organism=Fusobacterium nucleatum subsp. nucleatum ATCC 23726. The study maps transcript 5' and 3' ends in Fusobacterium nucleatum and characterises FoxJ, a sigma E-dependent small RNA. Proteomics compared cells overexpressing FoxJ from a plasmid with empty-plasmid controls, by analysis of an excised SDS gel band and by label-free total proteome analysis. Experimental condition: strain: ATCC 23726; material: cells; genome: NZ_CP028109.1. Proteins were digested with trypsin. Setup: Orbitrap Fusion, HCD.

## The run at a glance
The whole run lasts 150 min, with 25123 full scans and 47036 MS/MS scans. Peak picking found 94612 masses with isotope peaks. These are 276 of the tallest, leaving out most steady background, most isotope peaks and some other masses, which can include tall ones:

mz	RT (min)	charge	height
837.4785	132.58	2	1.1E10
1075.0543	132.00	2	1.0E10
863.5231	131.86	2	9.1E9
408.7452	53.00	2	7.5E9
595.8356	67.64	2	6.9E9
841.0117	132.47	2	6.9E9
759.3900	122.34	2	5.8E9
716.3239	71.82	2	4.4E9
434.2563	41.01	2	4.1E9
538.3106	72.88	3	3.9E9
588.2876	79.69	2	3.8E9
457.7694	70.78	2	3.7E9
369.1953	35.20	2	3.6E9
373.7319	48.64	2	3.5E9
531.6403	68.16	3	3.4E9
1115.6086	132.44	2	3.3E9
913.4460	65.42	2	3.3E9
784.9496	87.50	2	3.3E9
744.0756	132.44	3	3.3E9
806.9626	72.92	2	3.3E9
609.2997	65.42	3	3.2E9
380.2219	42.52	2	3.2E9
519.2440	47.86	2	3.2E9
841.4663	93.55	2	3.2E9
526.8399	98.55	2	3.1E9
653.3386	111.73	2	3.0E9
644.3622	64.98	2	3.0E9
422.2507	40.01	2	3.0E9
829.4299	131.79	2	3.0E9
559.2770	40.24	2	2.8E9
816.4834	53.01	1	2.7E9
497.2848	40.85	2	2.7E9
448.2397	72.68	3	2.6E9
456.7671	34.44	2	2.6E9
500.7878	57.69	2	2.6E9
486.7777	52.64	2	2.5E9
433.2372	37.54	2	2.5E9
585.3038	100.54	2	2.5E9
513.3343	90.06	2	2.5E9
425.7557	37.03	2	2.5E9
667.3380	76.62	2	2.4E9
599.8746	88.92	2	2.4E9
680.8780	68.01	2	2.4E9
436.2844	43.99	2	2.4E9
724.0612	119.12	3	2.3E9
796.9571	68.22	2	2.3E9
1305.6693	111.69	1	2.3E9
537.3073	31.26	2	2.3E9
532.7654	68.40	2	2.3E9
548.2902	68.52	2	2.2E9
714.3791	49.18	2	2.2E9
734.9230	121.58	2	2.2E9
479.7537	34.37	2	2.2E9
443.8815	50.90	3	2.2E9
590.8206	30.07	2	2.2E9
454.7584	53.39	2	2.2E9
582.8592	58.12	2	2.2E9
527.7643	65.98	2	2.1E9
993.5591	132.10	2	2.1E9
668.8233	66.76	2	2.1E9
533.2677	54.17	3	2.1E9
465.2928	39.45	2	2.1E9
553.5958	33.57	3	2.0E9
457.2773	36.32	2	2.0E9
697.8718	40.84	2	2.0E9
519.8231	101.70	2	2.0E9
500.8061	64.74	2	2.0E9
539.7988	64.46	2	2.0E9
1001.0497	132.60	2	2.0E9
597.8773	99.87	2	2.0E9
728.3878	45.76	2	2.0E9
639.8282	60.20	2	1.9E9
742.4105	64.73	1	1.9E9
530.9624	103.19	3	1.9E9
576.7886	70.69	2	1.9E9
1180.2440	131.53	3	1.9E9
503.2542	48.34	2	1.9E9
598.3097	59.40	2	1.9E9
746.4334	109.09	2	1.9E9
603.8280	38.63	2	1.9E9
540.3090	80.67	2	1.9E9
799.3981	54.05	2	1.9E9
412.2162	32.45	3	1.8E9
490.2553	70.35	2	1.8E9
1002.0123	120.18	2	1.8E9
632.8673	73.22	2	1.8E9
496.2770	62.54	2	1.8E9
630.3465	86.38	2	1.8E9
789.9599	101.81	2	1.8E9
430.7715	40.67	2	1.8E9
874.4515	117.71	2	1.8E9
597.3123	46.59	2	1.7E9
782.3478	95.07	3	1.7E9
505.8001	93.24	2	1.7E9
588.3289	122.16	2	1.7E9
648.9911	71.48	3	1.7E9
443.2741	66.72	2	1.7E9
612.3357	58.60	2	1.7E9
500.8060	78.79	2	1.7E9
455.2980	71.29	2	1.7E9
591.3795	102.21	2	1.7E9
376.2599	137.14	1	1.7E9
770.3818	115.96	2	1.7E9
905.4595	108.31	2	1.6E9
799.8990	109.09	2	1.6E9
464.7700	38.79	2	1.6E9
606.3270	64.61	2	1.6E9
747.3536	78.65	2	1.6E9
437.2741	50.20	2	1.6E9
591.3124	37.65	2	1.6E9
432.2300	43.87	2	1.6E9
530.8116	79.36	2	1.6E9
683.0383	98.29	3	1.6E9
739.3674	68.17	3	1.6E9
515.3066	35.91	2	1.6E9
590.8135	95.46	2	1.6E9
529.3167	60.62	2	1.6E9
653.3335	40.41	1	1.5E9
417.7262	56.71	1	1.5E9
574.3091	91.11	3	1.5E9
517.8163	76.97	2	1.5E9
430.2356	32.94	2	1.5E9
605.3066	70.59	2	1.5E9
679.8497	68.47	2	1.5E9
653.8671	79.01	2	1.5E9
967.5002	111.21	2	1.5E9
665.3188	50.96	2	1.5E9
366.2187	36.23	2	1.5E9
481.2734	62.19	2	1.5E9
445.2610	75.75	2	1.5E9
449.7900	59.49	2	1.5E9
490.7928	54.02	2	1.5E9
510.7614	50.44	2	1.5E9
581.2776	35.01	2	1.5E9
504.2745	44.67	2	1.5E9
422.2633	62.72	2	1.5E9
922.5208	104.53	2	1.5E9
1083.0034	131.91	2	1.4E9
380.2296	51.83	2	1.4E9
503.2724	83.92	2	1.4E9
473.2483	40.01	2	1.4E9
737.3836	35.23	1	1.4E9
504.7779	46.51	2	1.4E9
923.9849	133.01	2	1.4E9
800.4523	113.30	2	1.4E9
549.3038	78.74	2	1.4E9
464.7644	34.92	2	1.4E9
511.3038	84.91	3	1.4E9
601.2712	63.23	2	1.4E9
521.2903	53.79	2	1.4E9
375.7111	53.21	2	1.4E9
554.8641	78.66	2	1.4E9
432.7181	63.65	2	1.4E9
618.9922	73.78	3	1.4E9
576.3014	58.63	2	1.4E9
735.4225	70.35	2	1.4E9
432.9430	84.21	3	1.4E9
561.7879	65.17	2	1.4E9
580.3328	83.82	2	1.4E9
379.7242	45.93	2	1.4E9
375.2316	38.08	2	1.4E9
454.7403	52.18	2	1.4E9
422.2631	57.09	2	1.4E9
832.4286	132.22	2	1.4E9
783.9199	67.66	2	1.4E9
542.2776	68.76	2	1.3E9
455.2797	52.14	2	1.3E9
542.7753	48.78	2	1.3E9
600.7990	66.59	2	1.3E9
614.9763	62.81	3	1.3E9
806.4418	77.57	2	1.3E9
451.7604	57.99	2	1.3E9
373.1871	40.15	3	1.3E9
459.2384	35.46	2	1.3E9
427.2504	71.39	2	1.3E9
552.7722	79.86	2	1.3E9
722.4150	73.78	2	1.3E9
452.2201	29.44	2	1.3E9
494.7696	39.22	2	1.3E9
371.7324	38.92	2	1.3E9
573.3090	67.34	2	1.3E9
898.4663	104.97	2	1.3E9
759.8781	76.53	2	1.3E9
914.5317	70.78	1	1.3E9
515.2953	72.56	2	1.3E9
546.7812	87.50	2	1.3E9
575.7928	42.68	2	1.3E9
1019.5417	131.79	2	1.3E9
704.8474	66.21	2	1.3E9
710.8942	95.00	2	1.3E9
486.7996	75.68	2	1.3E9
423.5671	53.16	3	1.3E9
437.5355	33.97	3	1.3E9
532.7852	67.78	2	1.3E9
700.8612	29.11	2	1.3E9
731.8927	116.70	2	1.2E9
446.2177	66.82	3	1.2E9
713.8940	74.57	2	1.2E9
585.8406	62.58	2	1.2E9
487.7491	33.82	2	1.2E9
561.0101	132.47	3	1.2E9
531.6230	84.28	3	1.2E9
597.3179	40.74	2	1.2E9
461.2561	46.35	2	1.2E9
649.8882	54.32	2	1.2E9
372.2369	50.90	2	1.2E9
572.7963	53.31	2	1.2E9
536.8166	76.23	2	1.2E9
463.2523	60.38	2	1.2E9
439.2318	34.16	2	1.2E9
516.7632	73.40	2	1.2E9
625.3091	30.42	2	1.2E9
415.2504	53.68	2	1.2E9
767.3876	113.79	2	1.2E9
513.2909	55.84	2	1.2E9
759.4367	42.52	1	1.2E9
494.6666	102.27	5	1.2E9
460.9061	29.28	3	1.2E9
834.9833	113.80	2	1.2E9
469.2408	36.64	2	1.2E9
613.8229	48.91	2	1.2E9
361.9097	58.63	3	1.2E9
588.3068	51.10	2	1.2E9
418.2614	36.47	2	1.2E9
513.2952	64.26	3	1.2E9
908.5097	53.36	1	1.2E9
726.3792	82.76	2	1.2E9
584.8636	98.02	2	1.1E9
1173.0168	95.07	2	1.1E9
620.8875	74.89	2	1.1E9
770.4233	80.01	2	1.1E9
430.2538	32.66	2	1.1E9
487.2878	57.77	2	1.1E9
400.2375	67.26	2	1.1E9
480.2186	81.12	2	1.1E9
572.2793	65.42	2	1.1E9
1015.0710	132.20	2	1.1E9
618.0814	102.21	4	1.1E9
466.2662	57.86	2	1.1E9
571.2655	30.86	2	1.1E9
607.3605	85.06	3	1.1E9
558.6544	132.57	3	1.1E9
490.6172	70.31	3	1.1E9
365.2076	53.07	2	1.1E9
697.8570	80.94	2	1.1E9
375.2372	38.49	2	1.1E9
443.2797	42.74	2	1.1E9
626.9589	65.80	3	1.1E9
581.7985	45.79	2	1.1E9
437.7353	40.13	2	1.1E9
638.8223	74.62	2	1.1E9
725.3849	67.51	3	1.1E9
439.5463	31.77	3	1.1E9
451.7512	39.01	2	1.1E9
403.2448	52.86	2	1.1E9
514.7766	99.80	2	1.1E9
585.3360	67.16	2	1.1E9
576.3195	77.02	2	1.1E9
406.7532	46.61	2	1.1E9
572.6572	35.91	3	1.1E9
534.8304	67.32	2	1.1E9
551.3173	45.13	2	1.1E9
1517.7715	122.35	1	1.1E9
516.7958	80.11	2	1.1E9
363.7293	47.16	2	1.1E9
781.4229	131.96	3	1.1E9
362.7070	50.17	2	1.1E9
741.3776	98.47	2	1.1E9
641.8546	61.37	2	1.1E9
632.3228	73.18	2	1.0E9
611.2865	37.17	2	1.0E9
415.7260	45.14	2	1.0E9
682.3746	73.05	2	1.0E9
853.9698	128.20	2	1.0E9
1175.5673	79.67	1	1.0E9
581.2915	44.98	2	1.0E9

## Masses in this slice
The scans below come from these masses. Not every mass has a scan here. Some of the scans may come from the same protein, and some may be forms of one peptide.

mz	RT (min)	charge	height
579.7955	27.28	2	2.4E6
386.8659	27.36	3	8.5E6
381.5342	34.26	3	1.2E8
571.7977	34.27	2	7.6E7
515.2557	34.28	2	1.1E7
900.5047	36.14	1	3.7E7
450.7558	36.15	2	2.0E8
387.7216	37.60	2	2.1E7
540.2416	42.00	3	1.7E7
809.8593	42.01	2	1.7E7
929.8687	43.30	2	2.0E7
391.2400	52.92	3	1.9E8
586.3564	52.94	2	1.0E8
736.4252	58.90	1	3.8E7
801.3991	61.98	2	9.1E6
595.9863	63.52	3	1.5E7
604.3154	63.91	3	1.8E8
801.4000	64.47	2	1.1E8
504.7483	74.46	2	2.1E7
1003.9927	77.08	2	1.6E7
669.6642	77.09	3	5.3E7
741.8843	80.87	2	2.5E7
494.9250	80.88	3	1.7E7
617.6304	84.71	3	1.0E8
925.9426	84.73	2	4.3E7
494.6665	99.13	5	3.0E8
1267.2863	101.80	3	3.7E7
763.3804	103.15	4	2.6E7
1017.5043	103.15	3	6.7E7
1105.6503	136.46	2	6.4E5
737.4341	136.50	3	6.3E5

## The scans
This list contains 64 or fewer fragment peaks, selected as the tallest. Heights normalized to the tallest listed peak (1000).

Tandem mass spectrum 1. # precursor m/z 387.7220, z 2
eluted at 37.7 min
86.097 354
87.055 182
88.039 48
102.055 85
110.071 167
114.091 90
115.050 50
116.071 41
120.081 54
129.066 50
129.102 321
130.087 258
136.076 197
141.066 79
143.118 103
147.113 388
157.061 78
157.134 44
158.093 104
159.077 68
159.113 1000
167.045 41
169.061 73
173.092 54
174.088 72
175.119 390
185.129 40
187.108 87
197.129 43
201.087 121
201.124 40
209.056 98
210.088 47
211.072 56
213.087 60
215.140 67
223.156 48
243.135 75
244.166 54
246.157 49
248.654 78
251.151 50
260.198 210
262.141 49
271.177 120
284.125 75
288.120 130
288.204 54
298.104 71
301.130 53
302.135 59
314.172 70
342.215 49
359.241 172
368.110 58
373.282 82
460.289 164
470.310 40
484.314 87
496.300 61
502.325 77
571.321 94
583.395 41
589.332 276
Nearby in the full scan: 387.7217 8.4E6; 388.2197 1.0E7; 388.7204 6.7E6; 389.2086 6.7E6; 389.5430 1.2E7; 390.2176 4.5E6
Fragment ions:
  86.10 L/I immonium
  87.06 a1
  102.06 E immonium
  129.10 y1-H2O
  130.09 y1-NH3
  147.11 y1
  174.09 a2
  260.20 y2
  288.12 internal SAE
  314.17 internal AEL
  373.28 y3
  484.31 y4-H2O
  502.33 y4
What it could be: {"NSAELLK": "30%", "NSAEIIK": "30%", "NSAELIK": "30%"}
These differ only by I and L, which have the same mass.
Source protein: Translation initiation factor IF-2 (infB, Q8R5Z1)

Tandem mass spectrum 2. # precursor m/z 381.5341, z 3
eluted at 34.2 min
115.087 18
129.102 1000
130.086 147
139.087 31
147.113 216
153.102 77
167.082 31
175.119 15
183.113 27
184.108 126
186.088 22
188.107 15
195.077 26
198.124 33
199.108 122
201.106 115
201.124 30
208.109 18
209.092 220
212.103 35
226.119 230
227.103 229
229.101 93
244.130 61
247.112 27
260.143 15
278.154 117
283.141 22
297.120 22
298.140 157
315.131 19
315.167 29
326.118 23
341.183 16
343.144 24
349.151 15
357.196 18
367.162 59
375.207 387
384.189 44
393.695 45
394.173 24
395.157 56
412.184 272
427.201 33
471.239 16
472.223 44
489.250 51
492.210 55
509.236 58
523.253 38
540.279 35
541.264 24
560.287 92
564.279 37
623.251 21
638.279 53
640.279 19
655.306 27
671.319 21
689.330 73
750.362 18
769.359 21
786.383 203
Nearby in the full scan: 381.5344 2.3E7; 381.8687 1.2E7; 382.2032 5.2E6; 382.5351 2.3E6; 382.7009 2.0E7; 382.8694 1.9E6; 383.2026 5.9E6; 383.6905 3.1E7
Fragment ions:
  129.10 y1-H2O
  130.09 y1-NH3
  147.11 y1
  188.11 y3^2
  201.12 a2
  260.14 y2-H2O
  278.15 y2
  283.14 internal ANP
  297.12 internal EAN-H2O
  298.14 internal PEA
  315.13 internal EAN
  341.18 internal DKP
  343.14 internal NPM
  357.20 y3-H2O
  375.21 y3
  393.70 y7^2
  412.18 internal PEAN
  471.24 y4-H2O
  472.22 y4-NH3
  489.25 y4
  509.24 internal PEANP
  560.29 y5
  640.28 internal PEANPM
  671.32 y6-H2O
  689.33 y6
  769.36 y7-NH3
  786.38 y7
What it could be: {"IDKPEANPMK": "99%"}
Source protein: Translation initiation factor IF-2 (infB, Q8R5Z1)

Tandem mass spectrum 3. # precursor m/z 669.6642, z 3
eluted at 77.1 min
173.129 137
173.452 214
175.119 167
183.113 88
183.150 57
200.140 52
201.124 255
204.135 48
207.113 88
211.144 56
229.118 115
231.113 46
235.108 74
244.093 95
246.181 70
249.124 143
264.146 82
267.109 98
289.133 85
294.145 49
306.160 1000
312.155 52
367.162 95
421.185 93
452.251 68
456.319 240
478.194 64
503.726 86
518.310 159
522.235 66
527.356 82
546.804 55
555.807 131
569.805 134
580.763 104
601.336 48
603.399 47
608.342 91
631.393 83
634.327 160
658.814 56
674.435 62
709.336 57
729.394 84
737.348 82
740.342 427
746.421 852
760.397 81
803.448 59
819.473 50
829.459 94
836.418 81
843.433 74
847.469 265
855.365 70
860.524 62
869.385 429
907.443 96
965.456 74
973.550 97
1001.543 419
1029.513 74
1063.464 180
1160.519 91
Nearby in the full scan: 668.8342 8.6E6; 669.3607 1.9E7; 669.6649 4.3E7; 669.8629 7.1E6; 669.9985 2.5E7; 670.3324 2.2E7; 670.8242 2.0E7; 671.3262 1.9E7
Fragment ions:
  175.12 y1
  201.12 internal ID-CO
  229.12 internal ID
  231.11 internal TF-H2O
  249.12 internal TF
  267.11 internal HE
  289.13 y2-NH3
  306.16 y2
  421.19 y3
  503.73 y8^2
  518.31 b4
  522.24 y4
  569.81 b10^2
  580.76 y10^2
  603.40 a5
  631.39 b5
  634.33 b11^2
  729.39 b6-NH3
  740.34 y6
  746.42 b6
  819.47 a7
  829.46 b7-H2O
  847.47 b7
  869.39 y7
  973.55 a9
  1001.54 b9
  1063.46 y9
  1160.52 y10
What it could be: {"RITFIDTPGHEAFTDMR": "99%"}
Source protein: Translation initiation factor IF-2 (infB, Q8R5Z1)

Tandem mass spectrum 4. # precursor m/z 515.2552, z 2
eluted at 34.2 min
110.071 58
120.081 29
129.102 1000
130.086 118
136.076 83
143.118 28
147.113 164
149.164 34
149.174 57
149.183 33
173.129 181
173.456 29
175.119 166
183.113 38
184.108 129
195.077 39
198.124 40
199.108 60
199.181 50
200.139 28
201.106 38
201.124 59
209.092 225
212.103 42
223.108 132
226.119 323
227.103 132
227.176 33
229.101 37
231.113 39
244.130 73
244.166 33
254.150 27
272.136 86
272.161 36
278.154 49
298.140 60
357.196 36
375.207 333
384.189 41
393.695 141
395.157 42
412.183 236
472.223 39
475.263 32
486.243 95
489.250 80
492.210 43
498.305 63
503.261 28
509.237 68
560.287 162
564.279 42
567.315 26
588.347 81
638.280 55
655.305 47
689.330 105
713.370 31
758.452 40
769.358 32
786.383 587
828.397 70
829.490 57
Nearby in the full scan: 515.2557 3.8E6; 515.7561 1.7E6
Against scan 2, this peptide measures about 113.08 Da lighter. The two peak together, so the shorter may have broken off the longer in the ion source. Recurring here: scan 2's y1, y2, y3, y4, y5, y6, y7 and y7^2.
Fragment ions:
  129.10 y1-H2O
  130.09 y1-NH3
  147.11 y1
  226.12 b2-H2O
  227.10 b2-NH3
  244.13 b2
  272.14 y5-NH3^2
  278.15 y2
  298.14 internal PEA
  357.20 y3-H2O
  375.21 y3
  393.70 y7^2
  412.18 internal PEAN
  472.22 y4-NH3
  489.25 y4
  509.24 internal PEANP
  560.29 y5
  638.28 b6-NH3
  655.31 b6
  689.33 y6
  769.36 y7-NH3
  786.38 y7
What it could be: {"DKPEANPMK": "99%"}
Source protein: Translation initiation factor IF-2 (infB, Q8R5Z1)

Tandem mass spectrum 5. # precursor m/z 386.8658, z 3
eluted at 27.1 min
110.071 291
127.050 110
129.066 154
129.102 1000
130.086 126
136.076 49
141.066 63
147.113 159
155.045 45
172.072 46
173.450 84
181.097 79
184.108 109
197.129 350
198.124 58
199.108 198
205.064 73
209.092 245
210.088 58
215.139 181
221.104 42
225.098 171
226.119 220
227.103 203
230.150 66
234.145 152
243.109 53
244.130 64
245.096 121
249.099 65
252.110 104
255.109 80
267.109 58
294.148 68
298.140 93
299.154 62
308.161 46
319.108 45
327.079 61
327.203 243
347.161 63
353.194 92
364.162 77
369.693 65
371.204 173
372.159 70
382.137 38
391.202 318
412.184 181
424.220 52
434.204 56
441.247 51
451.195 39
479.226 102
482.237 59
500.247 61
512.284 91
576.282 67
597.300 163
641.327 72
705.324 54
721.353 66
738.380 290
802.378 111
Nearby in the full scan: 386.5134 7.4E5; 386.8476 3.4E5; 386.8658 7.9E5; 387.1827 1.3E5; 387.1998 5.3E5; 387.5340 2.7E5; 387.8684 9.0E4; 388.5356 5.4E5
Against scan 2, the neutral mass is about 16.00 Da heavier. Recurring here: scan 2's y1. Shifted by that mass: that scan's y2 to 294.15, y3 to 391.20, y5 to 576.28, y6 to 705.32, y7 to 802.38.
Fragment ions:
  129.10 y1-H2O
  130.09 y1-NH3
  147.11 y1
  230.15 y2-CH4SO
  294.15 y2
  327.20 y3-CH4SO
  391.20 y3
  424.22 b8-H2O^2
  441.25 y4-CH4SO
  512.28 y5-CH4SO
  576.28 y5
  641.33 y6-CH4SO
  705.32 y6
  738.38 y7-CH4SO
  802.38 y7
What it could be: {"IDKPEANPM(ox)K": "90%"}
Source protein: Translation initiation factor IF-2 (infB, Q8R5Z1)

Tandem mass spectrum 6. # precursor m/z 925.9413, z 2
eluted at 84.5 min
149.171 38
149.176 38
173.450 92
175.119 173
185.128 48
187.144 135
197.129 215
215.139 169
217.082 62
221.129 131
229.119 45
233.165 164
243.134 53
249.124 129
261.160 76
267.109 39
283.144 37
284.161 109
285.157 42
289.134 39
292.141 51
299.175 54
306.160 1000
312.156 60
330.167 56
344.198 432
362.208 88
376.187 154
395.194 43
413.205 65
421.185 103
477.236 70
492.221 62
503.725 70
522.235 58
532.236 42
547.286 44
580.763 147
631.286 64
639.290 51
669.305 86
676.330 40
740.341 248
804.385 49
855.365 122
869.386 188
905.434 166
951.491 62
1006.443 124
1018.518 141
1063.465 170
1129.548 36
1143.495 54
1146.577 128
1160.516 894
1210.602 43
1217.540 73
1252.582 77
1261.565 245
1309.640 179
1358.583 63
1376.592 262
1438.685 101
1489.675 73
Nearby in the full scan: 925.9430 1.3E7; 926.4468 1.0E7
Compared with scan 3, this peptide measures about 156.10 Da lighter. Shared peaks include scan 3's y3, y4, y6, y7, y8^2, y9, y10 and y10^2. Moved by the same mass: that scan's b4 to 362.21 (b3 here).
Fragment ions:
  175.12 y1
  187.14 a2
  197.13 b2-H2O
  215.14 b2
  217.08 internal DT
  221.13 internal TF-CO
  229.12 internal ID
  233.17 internal FI-CO
  249.12 internal TF
  261.16 internal FI
  267.11 internal HE
  289.13 y2-NH3
  292.14 internal PGH
  306.16 y2
  312.16 internal IDT-H2O
  330.17 internal IDT
  344.20 b3-H2O
  362.21 b3
  376.19 internal FID
  421.19 y3
  477.24 internal TFID
  492.22 internal PGHEA
  503.73 y8^2
  522.24 y4
  532.24 y9^2
  580.76 y10^2
  631.29 y11^2
  639.29 internal PGHEAF
  669.31 y5
  740.34 y6
  869.39 y7
  1006.44 y8
  1063.47 y9
  1143.50 y10-NH3
  1160.52 y10
  1261.57 y11
  1358.58 y12-H2O
  1376.59 y12
  1489.68 y13
What it could be: {"ITFIDTPGHEAFTDMR": "99%"}
Source protein: Translation initiation factor IF-2 (infB, Q8R5Z1)

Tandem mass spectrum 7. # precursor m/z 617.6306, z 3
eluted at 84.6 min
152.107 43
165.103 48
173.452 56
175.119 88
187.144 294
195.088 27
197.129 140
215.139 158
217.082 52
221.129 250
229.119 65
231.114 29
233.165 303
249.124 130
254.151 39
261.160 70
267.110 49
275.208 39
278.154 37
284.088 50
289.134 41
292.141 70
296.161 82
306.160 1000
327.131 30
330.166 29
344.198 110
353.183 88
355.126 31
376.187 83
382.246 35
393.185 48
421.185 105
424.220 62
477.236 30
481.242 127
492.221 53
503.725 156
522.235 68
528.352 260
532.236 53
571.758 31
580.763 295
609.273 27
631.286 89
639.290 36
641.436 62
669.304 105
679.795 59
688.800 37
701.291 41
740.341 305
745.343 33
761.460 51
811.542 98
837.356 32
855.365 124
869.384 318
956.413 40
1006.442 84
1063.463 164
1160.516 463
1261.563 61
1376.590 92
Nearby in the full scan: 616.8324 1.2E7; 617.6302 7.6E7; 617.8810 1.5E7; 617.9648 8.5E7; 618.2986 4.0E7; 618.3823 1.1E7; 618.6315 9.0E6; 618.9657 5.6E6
Same neutral mass as scan 6, at another charge and at about the same time. The peaks in common include that scan's y8^2, y9, y9^2, y10, y10^2, y11, y11^2 and y12.
Fragment ions:
  175.12 y1
  187.14 a2
  195.09 internal GH
  197.13 b2-H2O
  215.14 b2
  217.08 internal DT
  221.13 internal TF-CO
  229.12 internal ID
  231.11 internal TF-H2O
  233.17 internal FI-CO
  249.12 internal TF
  261.16 internal FI
  267.11 internal HE
  289.13 y2-NH3
  292.14 internal PGH
  306.16 y2
  330.17 internal IDT
  344.20 b3-H2O
  376.19 internal FID
  421.19 y3
  477.24 internal TFID
  492.22 internal PGHEA
  503.73 y8^2
  522.24 y4
  532.24 y9^2
  571.76 y10-H2O^2
  580.76 y10^2
  631.29 y11^2
  639.29 internal PGHEAF
  669.30 y5
  679.80 y12-H2O^2
  688.80 y12^2
  740.34 y6
  745.34 y13^2
  869.38 y7
  1006.44 y8
  1063.46 y9
  1160.52 y10
  1261.56 y11
  1376.59 y12
What it could be: {"ITFIDTPGHEAFTDMR": "99%"}
Source protein: Translation initiation factor IF-2 (infB, Q8R5Z1)

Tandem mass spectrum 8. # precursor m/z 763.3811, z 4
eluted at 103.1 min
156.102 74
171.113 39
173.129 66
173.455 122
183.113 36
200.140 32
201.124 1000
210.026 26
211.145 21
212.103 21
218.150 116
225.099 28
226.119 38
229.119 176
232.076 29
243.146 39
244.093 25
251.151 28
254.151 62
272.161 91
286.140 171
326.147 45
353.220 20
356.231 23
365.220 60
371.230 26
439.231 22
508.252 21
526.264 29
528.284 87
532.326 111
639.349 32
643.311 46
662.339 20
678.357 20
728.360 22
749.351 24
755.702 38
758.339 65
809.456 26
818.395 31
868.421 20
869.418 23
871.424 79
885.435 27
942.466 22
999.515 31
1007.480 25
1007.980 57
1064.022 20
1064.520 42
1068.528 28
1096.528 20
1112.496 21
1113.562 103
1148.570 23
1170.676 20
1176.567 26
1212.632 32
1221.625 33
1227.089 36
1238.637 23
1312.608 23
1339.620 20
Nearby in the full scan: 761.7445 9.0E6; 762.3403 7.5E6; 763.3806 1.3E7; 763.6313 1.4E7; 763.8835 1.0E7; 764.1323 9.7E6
Fragment ions:
  171.11 internal IG
  183.11 y3^2
  200.14 y2-H2O
  201.12 a2
  218.15 y2
  225.10 internal SH
  229.12 b2
  243.15 internal NK
  244.09 internal DQ
  251.15 internal HL
  254.15 internal GIT-H2O
  272.16 internal GIT
  286.14 b3
  326.15 internal TSH
  356.23 internal NKI
  365.22 y3
  371.23 internal GITV
  439.23 internal TSHL
  528.28 y4
  643.31 y5
  662.34 y11-NH3^2
  728.36 y12^2
  758.34 y6
  871.42 y7
  999.52 y8
  1007.48 y17^2
  1007.98 y17^2 iso1
  1064.02 y18^2
  1064.52 y18^2 iso1
  1096.53 y9-NH3
  1113.56 y9
  1212.63 y10
  1221.63 b12-NH3
  1238.64 b12
What it could be: {"DIGITVTSHLSNLDEDQVNKIDDYFAK": "99%"}
Source protein: Translation initiation factor IF-2 (infB, Q8R5Z1)

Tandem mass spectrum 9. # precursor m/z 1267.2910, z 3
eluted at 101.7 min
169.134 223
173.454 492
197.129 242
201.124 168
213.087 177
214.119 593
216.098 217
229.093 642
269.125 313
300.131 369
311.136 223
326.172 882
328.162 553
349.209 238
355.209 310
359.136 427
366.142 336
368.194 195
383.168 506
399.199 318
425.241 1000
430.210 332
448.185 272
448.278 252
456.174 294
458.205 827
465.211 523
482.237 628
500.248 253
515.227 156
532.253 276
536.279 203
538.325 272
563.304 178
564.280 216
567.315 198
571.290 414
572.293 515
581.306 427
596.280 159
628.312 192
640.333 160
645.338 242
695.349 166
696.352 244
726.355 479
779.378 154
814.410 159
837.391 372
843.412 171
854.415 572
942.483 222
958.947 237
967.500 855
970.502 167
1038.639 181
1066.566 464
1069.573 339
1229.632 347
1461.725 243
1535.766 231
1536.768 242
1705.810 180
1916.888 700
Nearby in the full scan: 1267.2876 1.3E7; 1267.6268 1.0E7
Fragment ions:
  201.12 y2-NH3
  214.12 b2
  300.13 internal NNA
  311.14 b3-NH3
  326.17 internal PVE
  328.16 b3
  355.21 y3
  399.20 b4
  425.24 internal PVEV
  456.17 internal PDAGD
  482.24 b5-H2O
  500.25 b5
  538.33 internal PVEVI
  581.31 b6-H2O
  726.36 y6
  814.41 b8
  837.39 y7-NH3
  854.42 y7
  958.95 y17^2
  967.50 y8
  1066.57 y9
  1229.63 y10
  1461.73 y12
  1916.89 y17
What it could be: {"VNNATVSQPVEVIGFNNVPDAGDTMYVIQNEQHAK with an M+1 precursor": "90%"}
Source protein: Translation initiation factor IF-2 (infB, Q8R5Z1)

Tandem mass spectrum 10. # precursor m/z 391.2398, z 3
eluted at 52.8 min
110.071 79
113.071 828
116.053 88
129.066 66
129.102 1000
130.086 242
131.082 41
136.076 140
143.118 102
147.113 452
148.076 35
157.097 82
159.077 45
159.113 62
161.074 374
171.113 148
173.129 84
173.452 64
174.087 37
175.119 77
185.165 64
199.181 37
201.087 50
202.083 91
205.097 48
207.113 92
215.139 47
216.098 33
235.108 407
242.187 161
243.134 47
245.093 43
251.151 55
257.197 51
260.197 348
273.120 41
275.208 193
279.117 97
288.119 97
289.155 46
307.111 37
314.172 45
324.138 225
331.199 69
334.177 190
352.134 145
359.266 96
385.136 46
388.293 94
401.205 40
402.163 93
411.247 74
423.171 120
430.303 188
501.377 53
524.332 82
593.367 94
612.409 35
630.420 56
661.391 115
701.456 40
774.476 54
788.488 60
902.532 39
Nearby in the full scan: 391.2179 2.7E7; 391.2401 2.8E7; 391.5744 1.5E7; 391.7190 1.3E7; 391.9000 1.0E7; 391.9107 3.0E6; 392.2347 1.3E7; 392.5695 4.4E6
Fragment ions:
  129.10 y1-H2O
  130.09 y1-NH3
  143.12 a2
  147.11 y1
  171.11 b2
  242.19 a3
  257.20 y2-H2O
  273.12 internal NSA
  275.21 y2
  288.12 internal SAE
  314.17 internal AEI
  388.29 y3
  401.21 internal SAEI
  402.16 internal NSAE
  501.38 y4
  612.41 y5-H2O
  630.42 y5
  701.46 y6
  788.49 y7
  902.53 y8
What it could be: {"LGVNSAEIIKK": "99%"}
Source protein: Translation initiation factor IF-2 (infB, Q8R5Z1)
Likely interfering peptide: AGASIIHLHVR, 3+, precursor 391.90. Ions: b2 129.07, y1 175.12, y3 411.25, y4 524.33, y5 661.39, y6 774.48

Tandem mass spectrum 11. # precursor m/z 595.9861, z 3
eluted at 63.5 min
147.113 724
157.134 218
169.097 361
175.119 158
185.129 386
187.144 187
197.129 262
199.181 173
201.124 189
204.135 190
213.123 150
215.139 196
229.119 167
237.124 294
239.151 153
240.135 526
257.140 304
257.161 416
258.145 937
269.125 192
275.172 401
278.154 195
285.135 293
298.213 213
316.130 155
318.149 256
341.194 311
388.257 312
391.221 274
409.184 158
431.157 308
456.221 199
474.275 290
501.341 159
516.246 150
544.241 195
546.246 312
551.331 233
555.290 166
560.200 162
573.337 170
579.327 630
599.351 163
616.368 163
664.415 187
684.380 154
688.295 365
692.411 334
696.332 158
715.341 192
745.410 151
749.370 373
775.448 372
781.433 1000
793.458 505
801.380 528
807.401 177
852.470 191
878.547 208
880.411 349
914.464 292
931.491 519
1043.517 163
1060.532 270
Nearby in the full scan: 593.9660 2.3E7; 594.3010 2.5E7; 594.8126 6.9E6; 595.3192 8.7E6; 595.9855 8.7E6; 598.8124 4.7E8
Fragment ions:
  147.11 y1
  204.14 y2
  269.13 b2-NH3
  341.19 y3
  409.18 internal GHVD
  456.22 y4
  551.33 a5
  555.29 y5
  579.33 b5
  664.42 a6
  692.41 b6
  749.37 y7
  775.45 b7-H2O
  793.46 b7
  880.41 y8
What it could be: {"ERPPVITIMGHVDHGK": "99%"}
Source protein: Translation initiation factor IF-2 (infB, Q8R5Z1)

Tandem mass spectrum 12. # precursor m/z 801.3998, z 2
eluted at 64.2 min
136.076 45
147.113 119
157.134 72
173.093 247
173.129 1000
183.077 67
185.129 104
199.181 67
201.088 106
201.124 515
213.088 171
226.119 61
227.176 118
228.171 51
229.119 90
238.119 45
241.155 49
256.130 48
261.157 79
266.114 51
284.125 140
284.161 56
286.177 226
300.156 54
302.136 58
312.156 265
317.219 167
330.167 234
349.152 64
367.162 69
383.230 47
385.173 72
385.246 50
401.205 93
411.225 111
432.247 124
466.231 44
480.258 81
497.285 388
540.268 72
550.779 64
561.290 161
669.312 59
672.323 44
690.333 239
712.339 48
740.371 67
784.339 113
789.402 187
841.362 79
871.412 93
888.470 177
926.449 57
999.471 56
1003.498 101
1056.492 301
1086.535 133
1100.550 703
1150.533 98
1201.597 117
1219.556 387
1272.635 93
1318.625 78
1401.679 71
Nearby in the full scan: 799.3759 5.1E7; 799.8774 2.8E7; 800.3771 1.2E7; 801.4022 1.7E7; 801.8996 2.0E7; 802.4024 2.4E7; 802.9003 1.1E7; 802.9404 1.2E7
Fragment ions:
  147.11 y1
  173.09 internal AT
  173.13 a2
  183.08 internal EA-H2O
  201.09 internal EA
  201.12 b2
  213.09 internal PD
  229.12 internal VE
  284.13 internal EAT-H2O
  300.16 internal VEA
  302.14 internal EAT
  312.16 b3-H2O
  317.22 y3
  330.17 b3
  385.17 internal ATPD
  401.21 b4
  411.23 internal PDVV
  432.25 y4
  540.27 internal PDVVE
  550.78 y10^2
  561.29 y5
  669.31 internal PDVVEE
  672.32 y6-H2O
  690.33 y6
  789.40 y7
  888.47 y8
  1003.50 y9
  1100.55 y10
  1201.60 y11
  1272.64 y12
  1401.68 y13
What it could be: {"TVEATPDVVEEDGIK": "99%"}
Source protein: Translation initiation factor IF-2 (infB, Q8R5Z1)

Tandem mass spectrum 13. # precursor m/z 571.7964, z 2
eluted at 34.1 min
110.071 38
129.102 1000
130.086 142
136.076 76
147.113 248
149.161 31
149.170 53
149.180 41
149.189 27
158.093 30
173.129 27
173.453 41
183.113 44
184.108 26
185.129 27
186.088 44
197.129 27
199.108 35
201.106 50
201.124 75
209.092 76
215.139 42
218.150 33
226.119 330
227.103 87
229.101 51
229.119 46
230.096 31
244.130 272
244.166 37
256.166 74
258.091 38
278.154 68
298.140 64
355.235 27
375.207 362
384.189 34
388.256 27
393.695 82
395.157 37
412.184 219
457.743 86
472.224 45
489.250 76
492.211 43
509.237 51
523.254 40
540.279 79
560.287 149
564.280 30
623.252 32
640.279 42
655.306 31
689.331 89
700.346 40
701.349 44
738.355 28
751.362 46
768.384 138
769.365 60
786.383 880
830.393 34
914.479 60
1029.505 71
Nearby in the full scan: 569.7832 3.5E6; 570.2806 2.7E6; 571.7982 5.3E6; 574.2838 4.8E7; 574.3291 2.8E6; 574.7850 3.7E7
The same neutral mass as scan 2, at another charge and at about the same time. Shared peaks include scan 2's y1, y2, y3, y4, y5, y6, y7 and y7^2.
Fragment ions:
  129.10 y1-H2O
  130.09 y1-NH3
  147.11 y1
  158.09 internal AN-CO
  186.09 internal AN
  199.11 internal PE-CO
  201.11 internal PM-CO
  201.12 a2
  209.09 internal PE-H2O
  227.10 internal PE
  229.10 internal PM
  229.12 b2
  244.13 internal DK
  278.15 y2
  298.14 internal PEA
  375.21 y3
  393.70 y7^2
  412.18 internal PEAN
  457.74 y8^2
  472.22 y4-NH3
  489.25 y4
  509.24 internal PEANP
  560.29 y5
  640.28 internal PEANPM
  689.33 y6
  751.36 b7-NH3
  768.38 b7
  786.38 y7
  914.48 y8
  1029.51 y9
What it could be: {"IDKPEANPMK": "99%"}
Source protein: Translation initiation factor IF-2 (infB, Q8R5Z1)

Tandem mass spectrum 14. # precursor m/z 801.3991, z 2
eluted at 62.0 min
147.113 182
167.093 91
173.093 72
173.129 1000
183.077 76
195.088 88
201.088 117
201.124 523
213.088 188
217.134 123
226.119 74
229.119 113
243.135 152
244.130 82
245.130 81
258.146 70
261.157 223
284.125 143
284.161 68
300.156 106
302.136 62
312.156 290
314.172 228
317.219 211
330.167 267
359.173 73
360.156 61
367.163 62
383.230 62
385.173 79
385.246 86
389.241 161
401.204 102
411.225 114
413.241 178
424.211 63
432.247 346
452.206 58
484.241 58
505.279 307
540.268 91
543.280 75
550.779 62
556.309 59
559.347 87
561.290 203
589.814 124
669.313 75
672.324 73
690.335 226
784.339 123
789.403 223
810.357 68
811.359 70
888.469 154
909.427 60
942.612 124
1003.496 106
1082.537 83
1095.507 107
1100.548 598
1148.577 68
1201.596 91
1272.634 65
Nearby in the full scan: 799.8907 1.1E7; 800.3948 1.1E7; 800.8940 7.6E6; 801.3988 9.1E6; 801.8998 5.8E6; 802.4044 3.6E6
The same precursor as scan 12, but 2 min earlier. The peaks in common include that scan's y6, y7, y8, y9, y10, y10^2, y11 and y12.
Fragment ions:
  147.11 y1
  173.09 internal AT
  173.13 a2
  183.08 internal EA-H2O
  201.09 internal EA
  201.12 b2
  213.09 internal PD
  229.12 internal VE
  284.13 internal EAT-H2O
  300.16 internal VEA
  302.14 internal EAT
  312.16 b3-H2O
  314.17 internal DVV
  317.22 y3
  330.17 b3
  385.17 internal ATPD
  401.20 b4
  411.23 internal PDVV
  432.25 y4
  484.24 b5-H2O
  540.27 internal PDVVE
  543.28 y5-H2O
  550.78 y10^2
  561.29 y5
  669.31 internal PDVVEE
  672.32 y6-H2O
  690.34 y6
  789.40 y7
  888.47 y8
  1003.50 y9
  1082.54 y10-H2O
  1100.55 y10
  1201.60 y11
  1272.63 y12
What it could be: {"TVEATPDVVEEDGIK": "99%"}
Source protein: Translation initiation factor IF-2 (infB, Q8R5Z1)

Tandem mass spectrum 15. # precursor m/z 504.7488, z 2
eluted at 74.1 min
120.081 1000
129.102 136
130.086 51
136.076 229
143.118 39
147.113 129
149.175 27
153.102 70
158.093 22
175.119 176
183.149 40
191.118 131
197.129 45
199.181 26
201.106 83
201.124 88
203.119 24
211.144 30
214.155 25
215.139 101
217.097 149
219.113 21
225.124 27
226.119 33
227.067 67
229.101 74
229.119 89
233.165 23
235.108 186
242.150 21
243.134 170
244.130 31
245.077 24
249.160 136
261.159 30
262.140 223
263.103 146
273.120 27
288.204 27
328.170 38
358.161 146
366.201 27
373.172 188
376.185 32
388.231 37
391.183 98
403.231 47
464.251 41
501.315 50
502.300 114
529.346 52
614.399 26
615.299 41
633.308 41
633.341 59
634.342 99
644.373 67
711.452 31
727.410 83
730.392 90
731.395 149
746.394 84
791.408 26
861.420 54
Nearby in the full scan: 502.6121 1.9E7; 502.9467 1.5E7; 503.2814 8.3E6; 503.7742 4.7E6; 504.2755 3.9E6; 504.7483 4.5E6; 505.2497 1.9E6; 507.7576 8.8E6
Fragment ions:
  120.08 F immonium
  129.10 y1-H2O
  130.09 y1-NH3
  147.11 y1
  201.12 internal DL-CO
  215.14 internal LE-CO
  225.12 internal LE-H2O
  227.07 internal ED-H2O
  229.12 internal DL
  235.11 a2
  243.13 internal LE
  244.13 y2-H2O
  245.08 internal ED
  262.14 y2
  263.10 b2
  358.16 internal DLE
  373.17 y3-H2O
  376.19 b3
  391.18 y3
  615.30 y5-H2O
  633.31 y5
  746.39 y6
  861.42 y7
What it could be: {"FDLEIEDK": "99%"}
Source protein: Translation initiation factor IF-2 (infB, Q8R5Z1)

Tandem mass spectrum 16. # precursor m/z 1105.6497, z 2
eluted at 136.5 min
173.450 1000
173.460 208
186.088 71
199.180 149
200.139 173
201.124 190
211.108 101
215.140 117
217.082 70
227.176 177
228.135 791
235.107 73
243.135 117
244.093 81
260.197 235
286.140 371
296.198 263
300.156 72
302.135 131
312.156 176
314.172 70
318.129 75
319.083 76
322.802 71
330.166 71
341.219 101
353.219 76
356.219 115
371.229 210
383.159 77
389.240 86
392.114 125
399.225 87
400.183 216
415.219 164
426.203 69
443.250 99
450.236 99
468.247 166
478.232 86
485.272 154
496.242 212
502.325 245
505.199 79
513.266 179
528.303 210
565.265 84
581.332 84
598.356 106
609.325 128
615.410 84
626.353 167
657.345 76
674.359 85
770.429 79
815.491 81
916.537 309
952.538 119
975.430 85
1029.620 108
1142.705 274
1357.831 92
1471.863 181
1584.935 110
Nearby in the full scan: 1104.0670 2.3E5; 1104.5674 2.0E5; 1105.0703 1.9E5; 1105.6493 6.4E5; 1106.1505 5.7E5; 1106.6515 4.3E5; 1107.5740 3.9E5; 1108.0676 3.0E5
Fragment ions:
  200.14 a2
  211.11 b2-NH3
  228.14 b2
  260.20 y2
  286.14 internal LDG
  302.14 internal TAE
  312.16 internal LDT-H2O
  314.17 internal AEI
  330.17 internal LDT
  341.22 b3
  356.22 internal EIL
  371.23 y3-H2O
  389.24 y3
  399.23 internal LDGL
  400.18 internal NLDG
  415.22 internal ITAE
  443.25 internal LLDT
  485.27 a5
  496.24 b5-NH3
  502.33 y4
  513.27 b5
  598.36 a6
  609.33 b6-NH3
  615.41 y5
  626.35 b6
  815.49 y7
  916.54 y8
  1029.62 y9
  1142.71 y10
  1471.86 y13
What it could be: {"INLDGLLDTILITAEILELK": "99%"}
Source protein: Translation initiation factor IF-2 (infB, Q8R5Z1)

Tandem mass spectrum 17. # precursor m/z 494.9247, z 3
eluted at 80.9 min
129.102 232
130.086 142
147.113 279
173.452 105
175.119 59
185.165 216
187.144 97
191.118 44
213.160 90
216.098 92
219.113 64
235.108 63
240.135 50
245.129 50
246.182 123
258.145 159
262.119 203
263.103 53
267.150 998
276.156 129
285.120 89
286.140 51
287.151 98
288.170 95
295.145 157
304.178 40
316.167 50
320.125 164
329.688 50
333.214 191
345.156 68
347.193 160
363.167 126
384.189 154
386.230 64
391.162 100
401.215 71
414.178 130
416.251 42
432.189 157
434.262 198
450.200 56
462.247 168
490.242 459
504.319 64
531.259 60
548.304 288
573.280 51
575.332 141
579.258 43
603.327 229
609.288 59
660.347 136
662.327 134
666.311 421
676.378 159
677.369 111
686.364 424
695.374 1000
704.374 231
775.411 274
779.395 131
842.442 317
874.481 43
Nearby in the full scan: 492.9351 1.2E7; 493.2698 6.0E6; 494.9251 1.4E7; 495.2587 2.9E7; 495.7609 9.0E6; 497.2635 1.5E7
Fragment ions:
  129.10 y1-H2O
  130.09 y1-NH3
  147.11 y1
  258.15 y2-H2O
  276.16 y2
  286.14 internal LGD
  287.15 b2-NH3
  304.18 b2
  320.13 internal GDF
  347.19 y3
  391.16 internal GDFA
  462.25 a4
  490.24 b4
  575.33 a5
  603.33 b5
  609.29 y5
  666.31 y6
  676.38 a6
  686.36 b6-H2O
  704.37 b6
  779.40 y7
  874.48 b8
What it could be: {"FRGELTLGDFAEK": "99%"}
Source protein: Translation initiation factor IF-2 (infB, Q8R5Z1)
Likely interfering peptide: FFFNTSVK, 2+, precursor 495.26. Ions: y2 246.18, b2 295.15, y3 333.21, y4 434.26, y5 548.30, y6 695.37, y7 842.44

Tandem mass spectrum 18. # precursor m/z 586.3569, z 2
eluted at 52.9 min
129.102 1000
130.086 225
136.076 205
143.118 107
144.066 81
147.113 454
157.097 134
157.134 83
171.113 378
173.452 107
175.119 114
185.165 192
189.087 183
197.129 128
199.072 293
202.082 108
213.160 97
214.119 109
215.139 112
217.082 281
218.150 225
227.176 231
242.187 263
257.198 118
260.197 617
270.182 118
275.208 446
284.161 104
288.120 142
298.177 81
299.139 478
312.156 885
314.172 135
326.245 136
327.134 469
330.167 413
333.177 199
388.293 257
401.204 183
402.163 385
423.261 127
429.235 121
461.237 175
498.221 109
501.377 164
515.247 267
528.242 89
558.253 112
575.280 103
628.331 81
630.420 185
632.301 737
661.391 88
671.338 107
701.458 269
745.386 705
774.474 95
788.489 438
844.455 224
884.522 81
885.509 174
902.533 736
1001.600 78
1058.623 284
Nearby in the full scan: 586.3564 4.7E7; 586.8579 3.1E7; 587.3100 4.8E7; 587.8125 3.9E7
Same neutral mass as scan 10, in a different charge state and at about the same time. The peaks in common include scan 10's y1, y2, y3, y4, y5, y6, y7 and y8.
Fragment ions:
  129.10 y1-H2O
  130.09 y1-NH3
  143.12 a2
  147.11 y1
  171.11 b2
  242.19 a3
  257.20 y2-H2O
  270.18 b3
  275.21 y2
  288.12 internal SAE
  314.17 internal AEI
  388.29 y3
  401.20 internal SAEI
  402.16 internal NSAE
  501.38 y4
  630.42 y5
  671.34 b7
  701.46 y6
  788.49 y7
  884.52 y8-H2O
  885.51 y8-NH3
  902.53 y8
  1001.60 y9
  1058.62 y10
What it could be: {"LGVNSAEIIKK": "99%"}
Source protein: Translation initiation factor IF-2 (infB, Q8R5Z1)

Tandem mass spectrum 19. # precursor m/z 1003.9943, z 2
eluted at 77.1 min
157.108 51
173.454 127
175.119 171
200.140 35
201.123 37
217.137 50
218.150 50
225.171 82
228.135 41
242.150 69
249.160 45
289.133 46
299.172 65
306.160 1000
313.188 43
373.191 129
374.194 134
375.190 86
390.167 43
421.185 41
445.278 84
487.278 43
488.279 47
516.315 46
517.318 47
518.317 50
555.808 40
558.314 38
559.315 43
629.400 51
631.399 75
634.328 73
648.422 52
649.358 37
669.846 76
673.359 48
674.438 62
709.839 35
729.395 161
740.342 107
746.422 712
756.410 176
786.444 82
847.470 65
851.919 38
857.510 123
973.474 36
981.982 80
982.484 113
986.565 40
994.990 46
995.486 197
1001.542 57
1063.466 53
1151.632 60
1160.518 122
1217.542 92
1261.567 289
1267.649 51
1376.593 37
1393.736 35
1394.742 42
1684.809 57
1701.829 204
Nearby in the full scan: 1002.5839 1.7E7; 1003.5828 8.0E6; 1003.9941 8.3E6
Same neutral mass as scan 3, at another charge and at about the same time. Recurring here: scan 3's b9, b11^2, y1, y2, y3, y6, y9 and y10.
Fragment ions:
  157.11 y1-H2O
  175.12 y1
  289.13 y2-NH3
  306.16 y2
  421.19 y3
  631.40 b5
  634.33 b11^2
  669.85 b12^2
  729.40 b6-NH3
  740.34 y6
  746.42 b6
  847.47 b7
  994.99 p-H2O^2
  995.49 p-NH3^2
  1001.54 b9
  1063.47 y9
  1160.52 y10
  1261.57 y11
  1267.65 b11
  1376.59 y12
  1684.81 b15-NH3
  1701.83 b15
What it could be: {"RITFIDTPGHEAFTDMR": "99%"}
Source protein: Translation initiation factor IF-2 (infB, Q8R5Z1)

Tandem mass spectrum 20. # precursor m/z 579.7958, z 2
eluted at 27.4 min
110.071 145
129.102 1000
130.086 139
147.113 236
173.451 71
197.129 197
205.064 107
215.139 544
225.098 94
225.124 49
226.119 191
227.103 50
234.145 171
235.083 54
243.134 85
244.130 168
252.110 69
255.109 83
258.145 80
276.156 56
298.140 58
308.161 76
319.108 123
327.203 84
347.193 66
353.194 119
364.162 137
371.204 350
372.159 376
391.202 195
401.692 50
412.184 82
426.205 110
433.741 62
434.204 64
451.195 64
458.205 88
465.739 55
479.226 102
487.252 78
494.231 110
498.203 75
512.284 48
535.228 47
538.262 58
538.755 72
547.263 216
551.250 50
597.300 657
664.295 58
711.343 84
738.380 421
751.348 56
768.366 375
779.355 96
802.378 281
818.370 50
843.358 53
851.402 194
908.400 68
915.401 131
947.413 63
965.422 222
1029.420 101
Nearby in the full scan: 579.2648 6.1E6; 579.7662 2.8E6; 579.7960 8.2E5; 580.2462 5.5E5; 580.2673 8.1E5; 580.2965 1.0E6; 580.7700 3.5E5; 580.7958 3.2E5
The same neutral mass as scan 5, in a different charge state and at about the same time. Shared peaks include that scan's y1, y3 and y7.
Fragment ions:
  129.10 y1-H2O
  130.09 y1-NH3
  147.11 y1
  327.20 y3-CH4SO
  391.20 y3
  401.69 y7^2
  433.74 y8-CH4SO^2
  465.74 y8^2
  512.28 y5-CH4SO
  738.38 y7-CH4SO
  802.38 y7
What it could be: {"IDKPEANPM(ox)K": "90%"}
Source protein: Translation initiation factor IF-2 (infB, Q8R5Z1)
Likely interfering peptide: KGEYEGM(ox)AEK, 2+, precursor 579.26. Ions: y2 276.16, y3 347.19, y4 494.23, y5 551.25, b6 664.30, y7 843.36, y9 1029.42

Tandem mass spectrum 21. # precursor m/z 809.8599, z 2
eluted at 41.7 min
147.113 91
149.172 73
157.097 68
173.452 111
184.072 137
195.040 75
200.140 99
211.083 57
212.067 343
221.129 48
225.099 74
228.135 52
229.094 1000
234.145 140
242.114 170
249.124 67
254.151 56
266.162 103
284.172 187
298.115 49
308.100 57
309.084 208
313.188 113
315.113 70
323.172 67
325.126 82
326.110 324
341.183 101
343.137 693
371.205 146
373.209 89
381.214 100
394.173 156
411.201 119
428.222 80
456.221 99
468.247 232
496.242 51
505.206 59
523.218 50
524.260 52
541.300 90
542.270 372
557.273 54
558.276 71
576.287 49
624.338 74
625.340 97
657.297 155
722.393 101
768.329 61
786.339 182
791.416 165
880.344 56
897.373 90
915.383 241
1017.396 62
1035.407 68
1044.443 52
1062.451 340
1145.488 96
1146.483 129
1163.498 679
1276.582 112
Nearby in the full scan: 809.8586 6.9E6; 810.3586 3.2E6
Fragment ions:
  147.11 y1
  200.14 internal NI-CO
  211.08 b2-H2O
  212.07 b2-NH3
  221.13 internal TF-CO
  225.10 internal SH
  228.14 internal NI
  229.09 b2
  249.12 internal TF
  266.16 y2-H2O
  284.17 y2
  325.13 b3-H2O
  326.11 b3-NH3
  343.14 b3
  371.21 y3
  456.22 b4
  523.22 y9-NH3^2
  524.26 y5-H2O
  542.27 y5
  557.27 b5
  657.30 y6
  768.33 y7-H2O
  786.34 y7
  897.37 y8-H2O
  915.38 y8
  1044.44 y9-H2O
  1062.45 y9
  1145.49 y10-H2O
  1146.48 y10-NH3
  1163.50 y10
  1276.58 y11
What it could be: {"NNNITFEEDGNSHK": "99%"}
Source protein: Translation initiation factor IF-2 (infB, Q8R5Z1)

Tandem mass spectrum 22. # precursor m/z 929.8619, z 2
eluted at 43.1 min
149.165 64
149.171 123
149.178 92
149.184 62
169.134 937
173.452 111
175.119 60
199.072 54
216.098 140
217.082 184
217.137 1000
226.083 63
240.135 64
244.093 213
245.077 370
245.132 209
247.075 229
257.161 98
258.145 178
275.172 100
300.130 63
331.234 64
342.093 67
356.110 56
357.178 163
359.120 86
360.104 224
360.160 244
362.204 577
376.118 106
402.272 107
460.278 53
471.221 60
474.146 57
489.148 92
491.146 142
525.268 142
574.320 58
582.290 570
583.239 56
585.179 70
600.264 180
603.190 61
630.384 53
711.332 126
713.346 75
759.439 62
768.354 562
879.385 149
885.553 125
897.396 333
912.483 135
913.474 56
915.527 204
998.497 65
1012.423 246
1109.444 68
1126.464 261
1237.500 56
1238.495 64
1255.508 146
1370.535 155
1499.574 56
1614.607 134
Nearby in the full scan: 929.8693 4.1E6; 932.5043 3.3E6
Fragment ions:
  216.10 internal SQ
  217.08 internal DE-CO
  217.14 a2
  226.08 internal EN-H2O
  244.09 internal EN
  245.08 internal DE
  245.13 b2
  247.08 internal MD
  257.16 y2-H2O
  258.15 y2-NH3
  275.17 y2
  342.09 internal DED-H2O
  359.12 internal DEN
  360.10 internal DED
  360.16 b3
  362.20 y3
  376.12 internal MDE
  474.15 internal DEND
  489.15 internal DEDE
  491.15 internal MDED
  525.27 y4
  582.29 y5
  711.33 y6
  768.35 y7
  879.39 y8-H2O
  897.40 y8
  1012.42 y9
  1109.44 y10-NH3
  1126.46 y10
  1237.50 y11-H2O
  1238.50 y11-H2O iso1
  1255.51 y11
  1370.54 y12
  1499.57 y13
  1614.61 y14
What it could be: {"IMDEDENDEGEGYSQK": "90%"}
Source protein: Translation initiation factor IF-2 (infB, Q8R5Z1)

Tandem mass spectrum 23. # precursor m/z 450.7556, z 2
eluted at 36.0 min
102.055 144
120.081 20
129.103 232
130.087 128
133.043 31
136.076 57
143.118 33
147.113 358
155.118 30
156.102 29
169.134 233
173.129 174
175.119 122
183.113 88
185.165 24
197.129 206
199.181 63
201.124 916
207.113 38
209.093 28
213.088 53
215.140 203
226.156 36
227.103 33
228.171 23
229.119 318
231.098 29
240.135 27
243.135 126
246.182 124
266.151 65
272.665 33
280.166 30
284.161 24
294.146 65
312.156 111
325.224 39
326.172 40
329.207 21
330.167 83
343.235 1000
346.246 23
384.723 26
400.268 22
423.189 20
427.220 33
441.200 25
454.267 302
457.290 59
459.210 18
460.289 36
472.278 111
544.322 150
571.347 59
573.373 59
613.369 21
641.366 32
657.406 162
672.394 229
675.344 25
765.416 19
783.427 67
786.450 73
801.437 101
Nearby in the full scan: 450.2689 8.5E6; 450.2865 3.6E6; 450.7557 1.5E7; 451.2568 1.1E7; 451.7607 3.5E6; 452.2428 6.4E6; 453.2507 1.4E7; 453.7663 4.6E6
Fragment ions:
  102.06 E immonium
  129.10 y1-H2O
  130.09 y1-NH3
  147.11 y1
  169.13 internal PV-CO
  197.13 internal PV
  201.12 a2
  209.09 internal EP-H2O
  213.09 internal ET-H2O
  227.10 internal EP
  228.17 y2-H2O
  229.12 b2
  231.10 internal ET
  246.18 y2
  312.16 b3-H2O
  325.22 y3-H2O
  326.17 internal VEP
  330.17 b3
  343.24 y3
  427.22 internal TVEP
  454.27 y4-H2O
  459.21 internal ETVE
  472.28 y4
  571.35 y5
  672.39 y6
  783.43 y7-H2O
  801.44 y7
What it could be: {"VETVEPVK": "99%"}
Source protein: Translation initiation factor IF-2 (infB, Q8R5Z1)

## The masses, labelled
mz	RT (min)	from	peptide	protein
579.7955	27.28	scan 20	IDKPEANPM(ox)K	infB
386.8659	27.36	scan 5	IDKPEANPM(ox)K	infB
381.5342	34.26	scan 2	IDKPEANPMK	infB
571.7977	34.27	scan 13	IDKPEANPMK	infB
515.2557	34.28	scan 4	DKPEANPMK	infB
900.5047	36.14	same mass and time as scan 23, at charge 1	VETVEPVK	infB
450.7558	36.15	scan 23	VETVEPVK	infB
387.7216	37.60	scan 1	NSAELLK (I or L uncertain)	infB
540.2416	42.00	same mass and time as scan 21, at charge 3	NNNITFEEDGNSHK	infB
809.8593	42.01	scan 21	NNNITFEEDGNSHK	infB
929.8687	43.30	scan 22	IMDEDENDEGEGYSQK	infB
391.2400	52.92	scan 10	LGVNSAEIIKK	infB
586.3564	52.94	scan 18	LGVNSAEIIKK	infB
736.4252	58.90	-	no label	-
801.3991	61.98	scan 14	TVEATPDVVEEDGIK	infB
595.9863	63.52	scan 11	ERPPVITIMGHVDHGK	infB
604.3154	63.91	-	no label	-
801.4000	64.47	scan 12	TVEATPDVVEEDGIK	infB
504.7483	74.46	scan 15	FDLEIEDK	infB
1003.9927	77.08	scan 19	RITFIDTPGHEAFTDMR	infB
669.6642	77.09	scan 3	RITFIDTPGHEAFTDMR	infB
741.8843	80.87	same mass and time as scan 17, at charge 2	FRGELTLGDFAEK	infB
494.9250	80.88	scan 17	FRGELTLGDFAEK	infB
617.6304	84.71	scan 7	ITFIDTPGHEAFTDMR	infB
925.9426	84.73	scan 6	ITFIDTPGHEAFTDMR	infB
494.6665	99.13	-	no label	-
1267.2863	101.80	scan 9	VNNATVSQPVEVIGFNNVPDAGDTMYVIQNEQHAK with an M+1 precursor	infB
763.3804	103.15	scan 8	DIGITVTSHLSNLDEDQVNKIDDYFAK	infB
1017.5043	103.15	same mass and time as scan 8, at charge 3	DIGITVTSHLSNLDEDQVNKIDDYFAK	infB
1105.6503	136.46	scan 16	INLDGLLDTILITAEILELK	infB
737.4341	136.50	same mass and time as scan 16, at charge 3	INLDGLLDTILITAEILELK	infB

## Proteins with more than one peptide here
- Scans 1, 2, 3, 4, 5, 6, 7, 8, 9, 10, 11, 12, 13, 14, 15, 16, 17, 18, 19, 20, 21, 22 and 23: 16 peptides of Translation initiation factor IF-2 (infB, Q8R5Z1). These scans cover residues 26-52, 58-65, 79-94, 109-122, 139-153, 157-180, 224-231, 237-252, 287-303, 348-357, 387-406 and 465-499 of its 737 residues.